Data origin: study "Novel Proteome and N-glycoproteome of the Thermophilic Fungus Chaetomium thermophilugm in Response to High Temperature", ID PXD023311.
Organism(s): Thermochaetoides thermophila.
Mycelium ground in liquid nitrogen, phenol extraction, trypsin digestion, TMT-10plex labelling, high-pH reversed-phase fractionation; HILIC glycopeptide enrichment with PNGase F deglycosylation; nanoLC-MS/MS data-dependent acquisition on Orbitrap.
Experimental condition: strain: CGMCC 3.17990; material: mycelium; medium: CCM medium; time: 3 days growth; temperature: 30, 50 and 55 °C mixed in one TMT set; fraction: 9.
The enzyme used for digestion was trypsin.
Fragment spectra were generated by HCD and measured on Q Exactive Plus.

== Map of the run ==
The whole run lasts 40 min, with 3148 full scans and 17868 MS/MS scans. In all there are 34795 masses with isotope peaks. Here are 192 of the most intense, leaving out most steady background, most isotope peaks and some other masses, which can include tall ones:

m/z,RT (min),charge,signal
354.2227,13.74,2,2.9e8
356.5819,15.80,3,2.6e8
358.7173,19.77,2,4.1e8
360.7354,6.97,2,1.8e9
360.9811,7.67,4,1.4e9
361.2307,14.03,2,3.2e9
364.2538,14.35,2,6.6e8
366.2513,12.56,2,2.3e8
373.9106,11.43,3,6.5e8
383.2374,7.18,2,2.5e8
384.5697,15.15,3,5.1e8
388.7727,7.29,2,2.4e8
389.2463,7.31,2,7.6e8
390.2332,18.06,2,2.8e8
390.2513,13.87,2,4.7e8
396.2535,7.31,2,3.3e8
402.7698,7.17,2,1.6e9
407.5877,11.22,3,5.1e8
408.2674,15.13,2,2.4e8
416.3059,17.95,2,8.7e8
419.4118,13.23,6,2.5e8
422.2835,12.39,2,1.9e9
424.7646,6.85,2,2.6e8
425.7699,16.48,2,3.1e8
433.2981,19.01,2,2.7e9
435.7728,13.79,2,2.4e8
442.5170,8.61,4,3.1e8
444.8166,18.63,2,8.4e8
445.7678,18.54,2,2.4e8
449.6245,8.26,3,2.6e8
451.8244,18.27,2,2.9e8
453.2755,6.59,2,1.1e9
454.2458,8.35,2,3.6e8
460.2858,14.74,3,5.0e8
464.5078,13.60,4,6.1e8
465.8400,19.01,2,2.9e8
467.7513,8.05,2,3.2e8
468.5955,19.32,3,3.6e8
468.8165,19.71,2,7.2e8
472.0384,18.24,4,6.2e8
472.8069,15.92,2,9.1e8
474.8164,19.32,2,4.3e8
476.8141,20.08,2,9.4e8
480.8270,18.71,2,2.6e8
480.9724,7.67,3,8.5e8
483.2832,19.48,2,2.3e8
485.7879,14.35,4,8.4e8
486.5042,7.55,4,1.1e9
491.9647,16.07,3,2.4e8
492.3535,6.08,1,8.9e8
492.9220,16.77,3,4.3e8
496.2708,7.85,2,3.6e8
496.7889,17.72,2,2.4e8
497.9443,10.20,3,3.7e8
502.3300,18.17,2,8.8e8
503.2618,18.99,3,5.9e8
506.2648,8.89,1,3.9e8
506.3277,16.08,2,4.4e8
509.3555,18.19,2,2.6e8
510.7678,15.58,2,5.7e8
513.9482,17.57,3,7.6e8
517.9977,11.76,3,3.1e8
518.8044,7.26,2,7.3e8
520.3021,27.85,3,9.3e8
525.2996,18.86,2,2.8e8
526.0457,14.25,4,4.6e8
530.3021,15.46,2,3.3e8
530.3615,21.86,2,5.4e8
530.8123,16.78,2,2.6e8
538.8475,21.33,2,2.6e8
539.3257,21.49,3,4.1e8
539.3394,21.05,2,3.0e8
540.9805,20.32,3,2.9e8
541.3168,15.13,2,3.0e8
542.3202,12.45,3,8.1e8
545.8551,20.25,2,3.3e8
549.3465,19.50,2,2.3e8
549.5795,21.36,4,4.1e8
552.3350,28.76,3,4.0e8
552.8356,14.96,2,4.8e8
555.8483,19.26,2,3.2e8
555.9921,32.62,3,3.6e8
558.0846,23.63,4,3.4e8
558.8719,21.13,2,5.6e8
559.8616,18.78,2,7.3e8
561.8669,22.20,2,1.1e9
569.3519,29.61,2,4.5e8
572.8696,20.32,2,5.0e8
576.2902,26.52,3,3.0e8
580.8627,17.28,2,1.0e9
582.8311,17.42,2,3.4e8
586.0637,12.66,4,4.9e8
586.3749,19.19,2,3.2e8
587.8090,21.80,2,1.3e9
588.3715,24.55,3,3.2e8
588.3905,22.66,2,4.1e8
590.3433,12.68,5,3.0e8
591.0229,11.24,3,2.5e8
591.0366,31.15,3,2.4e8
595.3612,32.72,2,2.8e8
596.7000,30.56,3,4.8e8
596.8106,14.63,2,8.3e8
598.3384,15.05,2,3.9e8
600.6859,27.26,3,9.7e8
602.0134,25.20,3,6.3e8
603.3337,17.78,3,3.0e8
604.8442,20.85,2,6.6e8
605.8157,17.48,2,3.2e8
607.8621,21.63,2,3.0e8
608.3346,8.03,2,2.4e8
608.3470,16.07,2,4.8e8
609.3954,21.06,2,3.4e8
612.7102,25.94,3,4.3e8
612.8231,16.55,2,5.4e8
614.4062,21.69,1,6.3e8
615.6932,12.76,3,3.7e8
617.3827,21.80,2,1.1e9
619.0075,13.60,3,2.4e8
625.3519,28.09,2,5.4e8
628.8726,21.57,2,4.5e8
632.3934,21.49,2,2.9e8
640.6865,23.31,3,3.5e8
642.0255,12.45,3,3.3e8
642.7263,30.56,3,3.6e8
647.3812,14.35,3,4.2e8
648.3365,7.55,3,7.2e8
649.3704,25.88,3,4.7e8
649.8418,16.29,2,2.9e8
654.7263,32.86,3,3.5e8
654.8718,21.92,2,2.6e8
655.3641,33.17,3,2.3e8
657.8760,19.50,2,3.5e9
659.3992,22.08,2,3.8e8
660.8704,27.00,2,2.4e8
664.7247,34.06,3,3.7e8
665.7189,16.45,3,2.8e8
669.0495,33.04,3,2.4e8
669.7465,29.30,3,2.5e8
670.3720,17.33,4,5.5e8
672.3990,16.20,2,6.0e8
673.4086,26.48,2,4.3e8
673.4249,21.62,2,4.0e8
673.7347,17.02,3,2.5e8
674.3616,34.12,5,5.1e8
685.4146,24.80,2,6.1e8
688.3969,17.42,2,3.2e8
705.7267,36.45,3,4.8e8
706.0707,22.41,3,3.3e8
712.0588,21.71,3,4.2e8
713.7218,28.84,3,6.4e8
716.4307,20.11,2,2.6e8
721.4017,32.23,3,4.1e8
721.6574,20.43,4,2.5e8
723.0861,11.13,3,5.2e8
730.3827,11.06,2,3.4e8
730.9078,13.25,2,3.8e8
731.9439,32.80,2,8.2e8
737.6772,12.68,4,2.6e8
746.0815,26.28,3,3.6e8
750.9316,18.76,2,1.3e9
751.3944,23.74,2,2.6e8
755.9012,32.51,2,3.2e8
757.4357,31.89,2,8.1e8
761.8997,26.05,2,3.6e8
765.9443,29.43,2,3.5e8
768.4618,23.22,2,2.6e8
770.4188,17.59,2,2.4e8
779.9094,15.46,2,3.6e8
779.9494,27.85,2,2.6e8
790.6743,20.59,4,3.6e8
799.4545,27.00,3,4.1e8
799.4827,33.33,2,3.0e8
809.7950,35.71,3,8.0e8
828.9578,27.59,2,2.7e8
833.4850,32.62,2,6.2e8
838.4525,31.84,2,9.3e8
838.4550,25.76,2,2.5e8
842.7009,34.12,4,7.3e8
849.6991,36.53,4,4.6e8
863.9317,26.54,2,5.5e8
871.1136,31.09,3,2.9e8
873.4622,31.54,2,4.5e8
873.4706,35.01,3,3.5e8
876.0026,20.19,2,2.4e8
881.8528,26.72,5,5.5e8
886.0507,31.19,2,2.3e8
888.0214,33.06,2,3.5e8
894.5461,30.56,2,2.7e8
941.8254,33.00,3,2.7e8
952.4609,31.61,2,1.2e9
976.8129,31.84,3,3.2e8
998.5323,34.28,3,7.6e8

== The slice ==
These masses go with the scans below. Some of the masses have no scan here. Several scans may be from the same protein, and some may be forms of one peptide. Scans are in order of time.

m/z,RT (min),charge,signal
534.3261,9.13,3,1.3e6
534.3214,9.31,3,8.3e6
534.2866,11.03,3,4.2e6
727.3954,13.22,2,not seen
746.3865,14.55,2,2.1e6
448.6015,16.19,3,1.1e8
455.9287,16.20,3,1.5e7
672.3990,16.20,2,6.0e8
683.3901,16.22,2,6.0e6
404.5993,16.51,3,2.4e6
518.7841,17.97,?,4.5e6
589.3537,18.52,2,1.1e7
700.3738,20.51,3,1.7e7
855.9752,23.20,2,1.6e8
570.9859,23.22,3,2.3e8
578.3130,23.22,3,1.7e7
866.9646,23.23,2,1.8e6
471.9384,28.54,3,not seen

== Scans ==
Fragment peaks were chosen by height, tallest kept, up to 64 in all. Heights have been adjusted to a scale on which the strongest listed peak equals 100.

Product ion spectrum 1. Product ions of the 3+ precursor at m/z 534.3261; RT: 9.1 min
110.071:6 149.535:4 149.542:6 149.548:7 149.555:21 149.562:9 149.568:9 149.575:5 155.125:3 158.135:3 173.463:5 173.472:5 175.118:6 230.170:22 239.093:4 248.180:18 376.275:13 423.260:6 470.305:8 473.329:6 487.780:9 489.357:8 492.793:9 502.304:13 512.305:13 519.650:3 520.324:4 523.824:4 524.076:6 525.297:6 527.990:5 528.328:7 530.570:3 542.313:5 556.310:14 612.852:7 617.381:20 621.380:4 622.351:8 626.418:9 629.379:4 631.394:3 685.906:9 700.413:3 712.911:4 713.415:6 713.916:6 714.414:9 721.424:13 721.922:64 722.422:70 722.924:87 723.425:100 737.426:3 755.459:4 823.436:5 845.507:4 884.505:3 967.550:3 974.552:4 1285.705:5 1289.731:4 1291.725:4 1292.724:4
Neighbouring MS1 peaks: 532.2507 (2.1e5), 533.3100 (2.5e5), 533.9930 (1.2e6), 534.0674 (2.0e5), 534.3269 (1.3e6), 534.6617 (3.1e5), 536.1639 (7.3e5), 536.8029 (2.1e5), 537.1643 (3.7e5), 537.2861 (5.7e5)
Rank 1: (+229.16)-EK(+229.16)EEHLK(+229.16) isolated at M+1 90%
Fragment ions:
  110.071 H immonium
  230.170 whole tag
  376.275 y1
  423.260 b3++
  487.780 b4++
  489.357 y2
  527.990 p-H2O+++
  528.328 p-H2O+++ M+1
  556.310 b5++
  612.852 b6++
  621.380 y6++
  626.418 y3
  755.459 y4
  845.507 b3
  884.505 y5
  974.552 b4

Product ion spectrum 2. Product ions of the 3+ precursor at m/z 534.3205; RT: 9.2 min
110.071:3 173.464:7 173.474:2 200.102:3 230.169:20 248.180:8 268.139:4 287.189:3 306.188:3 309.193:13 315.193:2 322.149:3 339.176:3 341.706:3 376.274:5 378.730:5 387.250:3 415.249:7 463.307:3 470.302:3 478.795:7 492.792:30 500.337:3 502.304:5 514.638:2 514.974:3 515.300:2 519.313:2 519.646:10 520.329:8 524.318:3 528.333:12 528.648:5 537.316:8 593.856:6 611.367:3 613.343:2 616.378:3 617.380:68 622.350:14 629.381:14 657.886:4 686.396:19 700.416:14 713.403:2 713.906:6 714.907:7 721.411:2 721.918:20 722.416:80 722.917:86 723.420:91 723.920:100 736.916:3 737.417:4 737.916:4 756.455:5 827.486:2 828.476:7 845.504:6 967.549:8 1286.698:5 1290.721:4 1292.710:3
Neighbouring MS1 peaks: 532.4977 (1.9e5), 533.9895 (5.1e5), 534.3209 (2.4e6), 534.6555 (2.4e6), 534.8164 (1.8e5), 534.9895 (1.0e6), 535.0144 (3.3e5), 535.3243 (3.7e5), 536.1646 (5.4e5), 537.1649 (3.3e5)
Rank 1: (+229.16)-GQITAQRPGSK(+229.16) 99%
Fragment ions:
  230.169 whole tag
  287.189 b1
  309.193 y4++
  376.274 y1
  378.730 y5-NH3++
  415.249 b2
  463.307 y2
  492.792 b7++
  500.337 a3
  520.329 y3
  528.333 b3
  528.648 p-NH3+++
  537.316 y8++
  593.856 y9++
  611.367 b4-H2O
  613.343 b10++
  617.380 y4
  629.381 b4
  657.886 y10++
  700.416 b5
  756.455 y5-NH3
  828.476 b6
  967.549 b7-NH3

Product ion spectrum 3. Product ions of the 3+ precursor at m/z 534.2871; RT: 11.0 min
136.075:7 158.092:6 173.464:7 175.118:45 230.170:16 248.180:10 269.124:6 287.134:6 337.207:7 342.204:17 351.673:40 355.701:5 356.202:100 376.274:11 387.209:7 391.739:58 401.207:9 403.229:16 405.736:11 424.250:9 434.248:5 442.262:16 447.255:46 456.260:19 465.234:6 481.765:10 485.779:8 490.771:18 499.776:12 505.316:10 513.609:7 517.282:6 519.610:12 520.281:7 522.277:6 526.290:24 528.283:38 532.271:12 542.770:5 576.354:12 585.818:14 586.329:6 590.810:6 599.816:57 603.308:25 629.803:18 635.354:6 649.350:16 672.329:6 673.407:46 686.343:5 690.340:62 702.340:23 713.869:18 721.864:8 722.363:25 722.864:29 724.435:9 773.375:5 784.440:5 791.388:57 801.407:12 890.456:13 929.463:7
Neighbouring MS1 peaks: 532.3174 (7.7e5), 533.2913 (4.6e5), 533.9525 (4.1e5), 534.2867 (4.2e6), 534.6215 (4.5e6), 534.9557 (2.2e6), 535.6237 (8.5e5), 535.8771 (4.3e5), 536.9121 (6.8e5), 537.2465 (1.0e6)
Rank 1: (+229.16)-LSSH(+57.02)VTSAEVER 90%
Fragment ions:
  158.092 y1-NH3
  175.118 y1
  230.170 whole tag
  287.134 y2-NH3
  356.202 b4++
  403.229 y3
  405.736 b5++
  447.255 b6-H2O++
  456.260 b6++
  490.771 b7-H2O++
  499.776 b7++
  526.290 b8-H2O++
  528.283 p-H2O+++
  532.271 y4
  542.770 y9++
  590.810 b9-H2O++
  599.816 b9++
  603.308 y5
  629.803 y11++
  649.350 b10++
  672.329 y6-H2O
  690.340 y6
  713.869 b11++
  773.375 y7-H2O
  791.388 y7
  890.456 y8

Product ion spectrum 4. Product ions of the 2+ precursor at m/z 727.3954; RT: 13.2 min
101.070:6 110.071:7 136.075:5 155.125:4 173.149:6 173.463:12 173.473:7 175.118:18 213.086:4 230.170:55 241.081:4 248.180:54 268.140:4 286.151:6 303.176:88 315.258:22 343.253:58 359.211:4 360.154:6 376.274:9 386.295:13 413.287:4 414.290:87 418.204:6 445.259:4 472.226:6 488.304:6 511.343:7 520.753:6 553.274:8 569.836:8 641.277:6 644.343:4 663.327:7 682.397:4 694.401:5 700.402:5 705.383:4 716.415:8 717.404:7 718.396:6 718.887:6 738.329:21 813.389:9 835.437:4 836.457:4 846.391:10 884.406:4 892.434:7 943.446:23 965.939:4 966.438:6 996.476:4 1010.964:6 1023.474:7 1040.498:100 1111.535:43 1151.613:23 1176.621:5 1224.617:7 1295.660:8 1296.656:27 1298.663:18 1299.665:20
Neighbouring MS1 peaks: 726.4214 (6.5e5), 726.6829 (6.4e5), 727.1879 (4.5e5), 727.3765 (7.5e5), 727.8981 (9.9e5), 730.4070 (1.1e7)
Rank 1: (+229.16)-LAPPPTTEDQR 99%
Fragment ions:
  101.070 Q immonium
  175.118 y1
  230.170 whole tag
  286.151 y2-NH3
  303.176 y2
  315.258 a1
  343.253 b1
  386.295 a2
  414.290 b2
  418.204 y3
  472.226 y8++
  511.343 b3
  520.753 y9++
  641.277 internal PPTTED
  718.396 p-H2O++
  718.887 p-NH3++
  846.391 y7
  943.446 y8
  1023.474 y9-NH3
  1040.498 y9
  1111.535 y10
  1151.613 b9

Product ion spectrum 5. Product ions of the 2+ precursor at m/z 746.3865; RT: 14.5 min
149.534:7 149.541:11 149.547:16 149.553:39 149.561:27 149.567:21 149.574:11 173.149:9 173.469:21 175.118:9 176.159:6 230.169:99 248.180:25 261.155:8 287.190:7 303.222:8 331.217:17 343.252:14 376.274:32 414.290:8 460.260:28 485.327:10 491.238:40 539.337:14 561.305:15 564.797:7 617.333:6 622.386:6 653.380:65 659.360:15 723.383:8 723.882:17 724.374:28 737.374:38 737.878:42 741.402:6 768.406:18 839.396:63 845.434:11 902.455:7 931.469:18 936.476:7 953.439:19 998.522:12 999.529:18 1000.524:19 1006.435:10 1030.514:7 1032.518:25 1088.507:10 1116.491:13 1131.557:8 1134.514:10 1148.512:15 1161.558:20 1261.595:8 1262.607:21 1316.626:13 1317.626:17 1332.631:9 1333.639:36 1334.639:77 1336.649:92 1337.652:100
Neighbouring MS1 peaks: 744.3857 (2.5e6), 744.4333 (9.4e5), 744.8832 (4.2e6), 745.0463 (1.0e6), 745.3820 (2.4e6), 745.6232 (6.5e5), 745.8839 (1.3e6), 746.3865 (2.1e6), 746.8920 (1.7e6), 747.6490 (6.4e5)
Rank 1: (+229.16)-TETYDNYK(+229.16) 99%
Fragment ions:
  230.169 whole tag
  303.222 a1
  331.217 b1
  376.274 y1
  460.260 b2
  539.337 y2
  561.305 b3
  653.380 y3
  724.374 b4
  737.878 p-NH3++
  768.406 y4
  839.396 b5
  931.469 y5
  953.439 b6
  1032.518 y6
  1088.507 a7
  1116.491 b7
  1161.558 y7

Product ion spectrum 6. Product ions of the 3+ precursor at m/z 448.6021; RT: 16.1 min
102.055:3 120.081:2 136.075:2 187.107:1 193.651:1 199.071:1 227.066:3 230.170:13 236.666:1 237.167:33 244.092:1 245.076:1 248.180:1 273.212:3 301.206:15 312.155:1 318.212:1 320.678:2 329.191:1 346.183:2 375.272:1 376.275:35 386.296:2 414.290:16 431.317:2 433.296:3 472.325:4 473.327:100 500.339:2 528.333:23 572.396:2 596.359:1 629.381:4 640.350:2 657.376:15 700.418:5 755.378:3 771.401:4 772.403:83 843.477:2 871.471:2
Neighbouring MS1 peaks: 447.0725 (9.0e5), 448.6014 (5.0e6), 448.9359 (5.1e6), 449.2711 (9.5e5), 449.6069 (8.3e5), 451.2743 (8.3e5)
Rank 1: (+229.16)-ALNEDVPK(+229.16) 99%
Fragment ions:
  102.055 E immonium
  227.066 internal ED-H2O
  230.170 whole tag
  237.167 y2++
  244.092 internal NE
  245.076 internal ED
  273.212 a1
  301.206 b1
  312.155 internal DVP
  376.275 y1
  386.296 a2
  414.290 b2
  473.327 y2
  500.339 a3
  528.333 b3
  572.396 y3
  629.381 a4
  640.350 b4-NH3
  657.376 b4
  755.378 b5-NH3
  772.403 b5
  843.477 a6
  871.471 b6

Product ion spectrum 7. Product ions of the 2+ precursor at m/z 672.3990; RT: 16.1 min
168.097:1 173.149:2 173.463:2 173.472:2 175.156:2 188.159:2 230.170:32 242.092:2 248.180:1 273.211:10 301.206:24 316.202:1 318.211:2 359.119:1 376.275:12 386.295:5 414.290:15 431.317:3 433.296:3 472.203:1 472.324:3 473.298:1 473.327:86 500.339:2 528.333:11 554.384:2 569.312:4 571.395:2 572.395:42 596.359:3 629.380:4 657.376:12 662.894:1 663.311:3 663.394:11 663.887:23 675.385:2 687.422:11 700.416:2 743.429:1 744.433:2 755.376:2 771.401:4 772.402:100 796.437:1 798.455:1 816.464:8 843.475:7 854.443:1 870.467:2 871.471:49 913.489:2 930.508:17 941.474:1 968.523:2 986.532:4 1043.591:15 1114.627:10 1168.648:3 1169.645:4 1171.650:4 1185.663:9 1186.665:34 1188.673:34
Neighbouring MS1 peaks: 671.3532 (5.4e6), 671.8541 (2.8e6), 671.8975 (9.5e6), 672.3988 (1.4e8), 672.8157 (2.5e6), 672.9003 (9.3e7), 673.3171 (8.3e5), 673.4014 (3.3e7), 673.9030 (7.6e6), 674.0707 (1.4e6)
The same neutral mass as scan 6, at another charge and at about the same time. Recurring here: scan 6's b2, b3, b4, b5, b6, y1, y2 and y3.
Rank 1: (+229.16)-ALNEDVPK(+229.16) 99%
Fragment ions:
  230.170 whole tag
  273.211 a1
  301.206 b1
  359.119 internal NED
  376.275 y1
  386.295 a2
  414.290 b2
  472.203 internal LNED
  473.327 y2
  500.339 a3
  528.333 b3
  554.384 y3-H2O
  572.395 y3
  629.380 a4
  657.376 b4
  663.394 p-H2O++
  663.887 p-NH3++
  687.422 y4
  755.376 b5-NH3
  772.402 b5
  798.455 y5-H2O
  816.464 y5
  843.475 a6
  854.443 b6-NH3
  871.471 b6
  913.489 y6-NH3
  930.508 y6
  968.523 b7
  1043.591 y7

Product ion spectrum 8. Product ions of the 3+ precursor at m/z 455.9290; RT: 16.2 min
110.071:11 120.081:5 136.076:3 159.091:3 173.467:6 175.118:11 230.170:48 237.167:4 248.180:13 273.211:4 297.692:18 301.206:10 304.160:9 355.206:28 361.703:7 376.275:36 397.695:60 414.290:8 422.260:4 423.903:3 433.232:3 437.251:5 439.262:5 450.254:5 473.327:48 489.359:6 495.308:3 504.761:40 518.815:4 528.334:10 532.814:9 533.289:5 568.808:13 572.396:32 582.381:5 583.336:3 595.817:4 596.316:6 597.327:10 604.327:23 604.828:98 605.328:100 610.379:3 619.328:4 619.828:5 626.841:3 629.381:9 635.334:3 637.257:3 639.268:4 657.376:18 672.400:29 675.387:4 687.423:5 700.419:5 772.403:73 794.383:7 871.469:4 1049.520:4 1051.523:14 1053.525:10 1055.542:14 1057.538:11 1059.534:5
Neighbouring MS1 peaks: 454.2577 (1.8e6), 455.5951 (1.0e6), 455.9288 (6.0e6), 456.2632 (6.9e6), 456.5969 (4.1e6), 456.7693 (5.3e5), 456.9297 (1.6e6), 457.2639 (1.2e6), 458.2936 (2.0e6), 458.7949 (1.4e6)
Compared with scan 6, the neutral mass is about 21.98 Da heavier. Recurring here: that scan's b1, b2, b3, b4, y1, y2, y2++ and y3. Shifted by that mass: that scan's b5 to 794.383.
Rank 1: (+229.16)-ALNEDVPK(+229.16) with a sodium ion in place of a proton (+21.982 Da) (unlocalised) 90%
Fragment ions:
  230.170 whole tag
  237.167 y2++
  273.211 a1
  301.206 b1
  355.206 y4++
  376.275 y1
  414.290 b2
  450.254 p-NH3+++
  473.327 y2
  528.334 b3
  533.289 y7++
  572.396 y3
  629.381 a4
  657.376 b4
  794.383 b5

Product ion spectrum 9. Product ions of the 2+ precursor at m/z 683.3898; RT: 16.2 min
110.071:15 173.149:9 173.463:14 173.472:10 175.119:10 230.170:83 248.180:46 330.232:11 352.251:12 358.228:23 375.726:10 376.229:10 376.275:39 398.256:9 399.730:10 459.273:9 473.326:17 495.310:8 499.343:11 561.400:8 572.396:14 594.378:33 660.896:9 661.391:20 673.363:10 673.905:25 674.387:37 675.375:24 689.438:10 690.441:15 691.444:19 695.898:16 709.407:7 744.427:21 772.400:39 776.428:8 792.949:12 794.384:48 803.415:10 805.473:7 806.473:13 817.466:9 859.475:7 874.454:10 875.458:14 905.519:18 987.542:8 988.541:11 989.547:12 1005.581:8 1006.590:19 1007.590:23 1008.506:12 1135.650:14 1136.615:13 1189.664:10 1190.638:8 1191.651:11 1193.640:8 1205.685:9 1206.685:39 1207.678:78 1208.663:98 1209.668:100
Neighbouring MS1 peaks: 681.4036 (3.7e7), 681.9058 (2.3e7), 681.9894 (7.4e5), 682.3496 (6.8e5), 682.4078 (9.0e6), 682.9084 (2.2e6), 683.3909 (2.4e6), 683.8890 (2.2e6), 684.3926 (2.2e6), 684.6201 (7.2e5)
Rank 1: (+229.16)-ALNEDVPK(+229.16) plus a sodium ion in place of a proton (+21.982 Da), site not determined 40%
Fragment ions:
  230.170 whole tag
  376.275 y1
  473.326 y2
  572.396 y3
  674.387 p-H2O++
  709.407 y4
  794.384 b5

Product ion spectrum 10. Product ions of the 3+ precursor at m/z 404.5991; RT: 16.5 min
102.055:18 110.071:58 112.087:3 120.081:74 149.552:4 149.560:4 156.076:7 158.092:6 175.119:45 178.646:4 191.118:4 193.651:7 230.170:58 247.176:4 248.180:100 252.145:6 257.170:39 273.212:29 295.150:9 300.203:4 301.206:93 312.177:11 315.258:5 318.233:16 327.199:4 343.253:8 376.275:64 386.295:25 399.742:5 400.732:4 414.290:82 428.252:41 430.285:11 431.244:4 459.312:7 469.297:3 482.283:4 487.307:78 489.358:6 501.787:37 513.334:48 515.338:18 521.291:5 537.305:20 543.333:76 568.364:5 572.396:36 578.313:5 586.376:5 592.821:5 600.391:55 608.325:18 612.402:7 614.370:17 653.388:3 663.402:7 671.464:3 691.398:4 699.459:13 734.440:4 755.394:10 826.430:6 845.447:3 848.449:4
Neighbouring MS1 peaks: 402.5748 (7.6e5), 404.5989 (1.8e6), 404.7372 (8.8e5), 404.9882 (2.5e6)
Rank 1: (+229.16)-LSGIVHK(+229.16) 99%
Fragment ions:
  110.071 H immonium
  230.170 whole tag
  257.170 y2++
  315.258 a1
  343.253 b1
  376.275 y1
  430.285 b2
  459.312 a3
  469.297 b3-H2O
  487.307 b3
  513.334 y2
  572.396 a4
  600.391 b4
  612.402 y3
  671.464 a5
  699.459 b5

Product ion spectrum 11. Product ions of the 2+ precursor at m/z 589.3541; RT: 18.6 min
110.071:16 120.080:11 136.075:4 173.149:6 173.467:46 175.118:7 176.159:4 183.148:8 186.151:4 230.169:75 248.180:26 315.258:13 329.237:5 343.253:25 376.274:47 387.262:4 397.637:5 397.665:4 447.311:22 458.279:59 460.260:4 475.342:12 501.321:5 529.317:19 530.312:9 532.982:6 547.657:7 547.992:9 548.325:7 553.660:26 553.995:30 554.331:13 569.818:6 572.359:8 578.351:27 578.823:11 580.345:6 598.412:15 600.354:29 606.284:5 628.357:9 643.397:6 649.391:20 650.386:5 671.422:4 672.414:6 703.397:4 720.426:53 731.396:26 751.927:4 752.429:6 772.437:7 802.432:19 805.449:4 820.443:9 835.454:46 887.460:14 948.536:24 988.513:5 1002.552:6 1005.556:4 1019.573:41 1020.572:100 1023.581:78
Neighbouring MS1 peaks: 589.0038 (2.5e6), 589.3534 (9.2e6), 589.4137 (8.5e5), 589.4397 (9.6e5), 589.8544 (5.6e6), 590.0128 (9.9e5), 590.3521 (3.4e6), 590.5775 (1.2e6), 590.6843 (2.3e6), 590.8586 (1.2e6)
Rank 1: (+229.16)-VEAAMAK(+229.16) 99%
Fragment ions:
  230.169 whole tag
  329.237 b1
  376.274 y1
  447.311 y2
  458.279 b2
  501.321 a3
  529.317 b3
  572.359 a4
  578.351 y3
  580.345 p-H2O++
  600.354 b4
  649.391 y4
  703.397 y5-NH3
  720.426 y5
  731.396 b5
  802.432 b6

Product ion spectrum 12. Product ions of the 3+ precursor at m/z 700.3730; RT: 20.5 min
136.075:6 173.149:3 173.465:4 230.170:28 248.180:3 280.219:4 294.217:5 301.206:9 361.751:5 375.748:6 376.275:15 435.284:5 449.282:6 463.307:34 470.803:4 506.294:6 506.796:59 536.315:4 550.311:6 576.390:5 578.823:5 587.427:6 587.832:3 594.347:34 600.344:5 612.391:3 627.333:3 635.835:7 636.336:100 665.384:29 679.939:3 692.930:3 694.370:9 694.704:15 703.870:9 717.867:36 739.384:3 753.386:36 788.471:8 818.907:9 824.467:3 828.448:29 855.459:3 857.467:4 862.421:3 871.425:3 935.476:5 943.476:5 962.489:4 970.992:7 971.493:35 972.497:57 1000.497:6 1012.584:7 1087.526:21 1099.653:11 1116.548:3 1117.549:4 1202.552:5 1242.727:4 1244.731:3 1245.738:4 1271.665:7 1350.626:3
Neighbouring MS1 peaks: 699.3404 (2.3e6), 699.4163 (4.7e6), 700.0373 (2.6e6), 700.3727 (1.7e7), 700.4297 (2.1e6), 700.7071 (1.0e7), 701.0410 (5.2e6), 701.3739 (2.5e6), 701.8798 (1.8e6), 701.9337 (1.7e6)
Rank 1: (+229.16)-K(+229.16)YFDSGDYAMSK(+229.16) 99%
Fragment ions:
  136.075 Y immonium
  230.170 whole tag
  294.217 b1++
  375.748 b2++
  376.275 y1
  449.282 b3++
  463.307 y2
  506.796 b4++
  550.311 b5++
  578.823 b6++
  587.427 b1
  594.347 y3
  627.333 b7-H2O++
  636.336 b7++
  665.384 y4
  694.370 p-H2O+++
  694.704 p-H2O+++ M+1
  717.867 b8++
  753.386 b9++
  818.907 b10++
  828.448 y5
  862.421 b11++
  943.476 y6
  1000.497 y7
  1012.584 b4
  1087.526 y8
  1202.552 y9
  1271.665 b7

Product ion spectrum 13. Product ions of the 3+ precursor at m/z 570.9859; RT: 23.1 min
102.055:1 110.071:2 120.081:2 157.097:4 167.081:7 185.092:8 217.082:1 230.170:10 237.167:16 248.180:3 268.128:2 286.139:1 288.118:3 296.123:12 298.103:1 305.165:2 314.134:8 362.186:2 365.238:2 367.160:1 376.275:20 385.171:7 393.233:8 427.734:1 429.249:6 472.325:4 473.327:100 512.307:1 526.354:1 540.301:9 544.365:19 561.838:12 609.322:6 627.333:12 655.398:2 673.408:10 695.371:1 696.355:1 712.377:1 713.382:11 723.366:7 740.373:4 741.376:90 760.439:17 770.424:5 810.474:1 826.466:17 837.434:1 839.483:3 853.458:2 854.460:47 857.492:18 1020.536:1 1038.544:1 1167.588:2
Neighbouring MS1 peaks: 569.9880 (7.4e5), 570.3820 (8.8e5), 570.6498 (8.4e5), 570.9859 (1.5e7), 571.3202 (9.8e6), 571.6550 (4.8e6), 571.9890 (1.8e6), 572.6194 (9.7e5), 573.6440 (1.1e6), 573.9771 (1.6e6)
Rank 1: (+229.16)-YFSNLPSEAPK(+229.16) 99%
Fragment ions:
  102.055 E immonium
  120.081 F immonium
  157.097 internal PS-CO
  167.081 internal PS-H2O
  185.092 internal PS
  217.082 internal SE
  230.170 whole tag
  237.167 y2++
  288.118 internal SEA
  296.123 internal PSE-H2O
  314.134 internal PSE
  365.238 a1
  376.275 y1
  385.171 internal PSEA
  393.233 b1
  429.249 y6++
  473.327 y2
  512.307 a2
  526.354 y3-H2O
  540.301 b2
  544.365 y3
  609.322 b3-H2O
  627.333 b3
  655.398 y4-H2O
  673.408 y4
  713.382 a4
  723.366 b4-H2O
  741.376 b4
  760.439 y5
  826.466 a5
  837.434 b5-NH3
  839.483 y6-H2O
  854.460 b5
  857.492 y6
  1020.536 b7-H2O
  1038.544 b7
  1167.588 b8

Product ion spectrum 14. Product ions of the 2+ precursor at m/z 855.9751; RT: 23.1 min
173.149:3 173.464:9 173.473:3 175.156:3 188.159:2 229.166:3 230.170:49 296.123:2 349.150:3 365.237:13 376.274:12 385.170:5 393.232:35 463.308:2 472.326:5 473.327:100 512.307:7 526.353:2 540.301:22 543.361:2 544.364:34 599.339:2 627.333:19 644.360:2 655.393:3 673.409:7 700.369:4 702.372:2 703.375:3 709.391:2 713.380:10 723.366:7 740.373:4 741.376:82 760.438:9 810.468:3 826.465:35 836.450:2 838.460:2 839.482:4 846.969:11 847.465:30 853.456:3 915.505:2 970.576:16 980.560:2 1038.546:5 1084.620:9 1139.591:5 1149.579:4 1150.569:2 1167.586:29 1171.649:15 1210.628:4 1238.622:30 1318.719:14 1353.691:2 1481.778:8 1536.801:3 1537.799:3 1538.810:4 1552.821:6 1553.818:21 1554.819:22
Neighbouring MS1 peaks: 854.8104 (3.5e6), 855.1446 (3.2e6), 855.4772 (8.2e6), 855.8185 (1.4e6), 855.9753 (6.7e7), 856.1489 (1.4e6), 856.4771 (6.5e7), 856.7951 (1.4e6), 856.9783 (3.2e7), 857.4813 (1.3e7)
Same neutral mass as scan 13, at another charge and at about the same time. Recurring here: scan 13's b4, b7, b8, y1, y2, y3, y4 and y5.
Rank 1: (+229.16)-YFSNLPSEAPK(+229.16) 99%
Fragment ions:
  230.170 whole tag
  349.150 internal FSN
  365.237 a1
  376.274 y1
  385.170 internal PSEA
  393.232 b1
  473.327 y2
  512.307 a2
  526.353 y3-H2O
  540.301 b2
  544.364 y3
  599.339 a3
  627.333 b3
  655.393 y4-H2O
  673.409 y4
  713.380 a4
  723.366 b4-H2O
  741.376 b4
  760.438 y5
  836.450 b5-H2O
  839.482 y6-H2O
  846.969 p-H2O++
  847.465 p-NH3++
  970.576 y7
  1038.546 b7
  1084.620 y8
  1139.591 a8
  1149.579 b8-H2O
  1150.569 b8-NH3
  1167.586 b8
  1171.649 y9
  1210.628 a9
  1238.622 b9
  1318.719 y10

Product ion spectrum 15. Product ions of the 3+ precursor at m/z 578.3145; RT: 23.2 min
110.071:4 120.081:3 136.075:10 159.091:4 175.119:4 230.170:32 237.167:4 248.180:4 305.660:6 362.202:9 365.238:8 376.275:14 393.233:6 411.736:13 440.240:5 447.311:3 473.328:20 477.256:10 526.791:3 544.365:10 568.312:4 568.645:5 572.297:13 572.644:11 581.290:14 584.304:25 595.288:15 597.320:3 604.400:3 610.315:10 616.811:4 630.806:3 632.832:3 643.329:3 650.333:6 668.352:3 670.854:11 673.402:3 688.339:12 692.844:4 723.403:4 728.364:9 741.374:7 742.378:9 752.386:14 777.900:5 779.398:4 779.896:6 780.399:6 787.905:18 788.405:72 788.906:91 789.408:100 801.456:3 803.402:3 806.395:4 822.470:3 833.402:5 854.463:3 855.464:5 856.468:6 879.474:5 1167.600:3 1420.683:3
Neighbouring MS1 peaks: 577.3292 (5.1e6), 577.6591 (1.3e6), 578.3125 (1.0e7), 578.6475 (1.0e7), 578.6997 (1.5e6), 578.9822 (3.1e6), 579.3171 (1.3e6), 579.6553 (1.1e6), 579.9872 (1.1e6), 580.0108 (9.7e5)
Compared with scan 13, the neutral mass is about 21.99 Da heavier. Shared peaks include that scan's b1, b4, b5, y1, y2, y2++ and y3. Shifted by that mass, divided by the ion's charge: that scan's y6 to 879.474, y6++ to 440.240.
Rank 1: (+229.16)-YFSNLPSEAPK(+229.16), carrying a sodium ion in place of a proton (+21.982 Da) at an undetermined site 90%
Fragment ions:
  120.081 F immonium
  136.075 Y immonium
  230.170 whole tag
  237.167 y2++
  365.238 a1
  376.275 y1
  393.233 b1
  440.240 y6++
  473.328 y2
  544.365 y3
  572.644 p-NH3+++
  597.320 y9++
  670.854 y10++
  741.374 b4
  854.463 b5
  879.474 y6

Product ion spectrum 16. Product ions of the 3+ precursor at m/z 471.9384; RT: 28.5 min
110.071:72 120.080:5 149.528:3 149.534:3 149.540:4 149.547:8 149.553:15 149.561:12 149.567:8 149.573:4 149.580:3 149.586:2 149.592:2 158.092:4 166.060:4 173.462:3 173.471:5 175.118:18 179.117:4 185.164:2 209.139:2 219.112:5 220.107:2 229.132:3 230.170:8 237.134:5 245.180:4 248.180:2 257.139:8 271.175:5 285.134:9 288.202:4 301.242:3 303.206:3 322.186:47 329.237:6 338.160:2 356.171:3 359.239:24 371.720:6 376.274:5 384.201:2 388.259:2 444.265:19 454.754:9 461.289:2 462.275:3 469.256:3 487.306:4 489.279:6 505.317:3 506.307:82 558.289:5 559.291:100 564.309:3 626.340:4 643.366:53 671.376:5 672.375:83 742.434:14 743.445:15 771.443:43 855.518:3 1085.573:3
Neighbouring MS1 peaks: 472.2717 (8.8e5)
Rank 1: (+229.16)-VDDLVHFALR 99%
Fragment ions:
  110.071 H immonium
  120.080 F immonium
  158.092 y1-NH3
  175.118 y1
  209.139 internal VH-CO
  219.112 internal FA
  230.170 whole tag
  237.134 internal VH
  257.139 internal HF-CO
  271.175 y2-NH3
  285.134 internal HF
  288.202 y2
  301.242 a1
  322.186 y5++
  329.237 b1
  356.171 internal HFA
  359.239 y3
  371.720 y6++
  384.201 internal VHF
  444.265 b2
  454.754 b6++
  469.256 internal HFAL
  489.279 y4-NH3
  506.307 y4
  559.291 b3
  626.340 y5-NH3
  643.366 y5
  672.375 b4
  742.434 y6
  743.445 a5
  771.443 b5
  855.518 y7
  1085.573 y9

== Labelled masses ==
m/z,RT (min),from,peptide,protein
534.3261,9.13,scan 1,(+229.16)-EK(+229.16)EEHLK(+229.16) isolated at M+1,Exocyst complex component SEC5 (G0S5U5)
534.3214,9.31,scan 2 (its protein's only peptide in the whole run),(+229.16)-GQITAQRPGSK(+229.16),FAD dependent oxidoreductase domain-containing protein (G0S948) (rests on one peptide)
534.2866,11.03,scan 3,(+229.16)-LSSH(+57.02)VTSAEVER,mitochondrial processing peptidase (G0SBW8)
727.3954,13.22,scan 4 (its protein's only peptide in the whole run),(+229.16)-LAPPPTTEDQR,Putative flocculation suppression protein (G0RY47) (rests on one peptide)
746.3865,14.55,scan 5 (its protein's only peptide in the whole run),(+229.16)-TETYDNYK(+229.16),ENP2 (rests on one peptide)
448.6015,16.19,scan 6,(+229.16)-ALNEDVPK(+229.16),mitochondrial processing peptidase (G0SBW8)
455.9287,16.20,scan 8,(+229.16)-ALNEDVPK(+229.16) with a sodium ion in place of a proton (+21.982 Da); the site is not settled,mitochondrial processing peptidase (G0SBW8)
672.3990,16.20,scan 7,(+229.16)-ALNEDVPK(+229.16),mitochondrial processing peptidase (G0SBW8)
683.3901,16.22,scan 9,"(+229.16)-ALNEDVPK(+229.16) and a sodium ion in place of a proton (+21.982 Da), position not fixed by the fragments (only a guess)","mitochondrial processing peptidase (G0SBW8), if the peptide is right"
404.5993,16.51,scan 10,(+229.16)-LSGIVHK(+229.16),mitochondrial processing peptidase (G0SBW8)
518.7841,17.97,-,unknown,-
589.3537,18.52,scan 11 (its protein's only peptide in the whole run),(+229.16)-VEAAMAK(+229.16),U3 small nucleolar RNA-associated protein 15 C-terminal domain-containing protein (G0SEI5) (rests on one peptide)
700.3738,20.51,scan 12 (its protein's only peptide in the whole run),(+229.16)-K(+229.16)YFDSGDYAMSK(+229.16),mRNA stability protein (G0S9K5) (rests on one peptide)
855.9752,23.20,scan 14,(+229.16)-YFSNLPSEAPK(+229.16),mitochondrial processing peptidase (G0SBW8)
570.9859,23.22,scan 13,(+229.16)-YFSNLPSEAPK(+229.16),mitochondrial processing peptidase (G0SBW8)
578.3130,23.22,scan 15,"(+229.16)-YFSNLPSEAPK(+229.16) plus a sodium ion in place of a proton (+21.982 Da), site not determined",mitochondrial processing peptidase (G0SBW8)
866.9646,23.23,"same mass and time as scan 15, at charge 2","(+229.16)-YFSNLPSEAPK(+229.16), carrying a sodium ion in place of a proton (+21.982 Da) at an undetermined site",mitochondrial processing peptidase (G0SBW8)
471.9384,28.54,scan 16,(+229.16)-VDDLVHFALR,mitochondrial processing peptidase (G0SBW8)

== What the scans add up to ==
- Scans 3, 6, 7, 8, 10, 13, 14, 15 and 16: 5 peptides of mitochondrial processing peptidase (CTHT_0055060, G0SBW8, Chaetomium thermophilum). These scans cover residues 166-173, 280-290, 361-367, 399-408 and 413-424 of its 513 residues. Scan 9 may belong here too.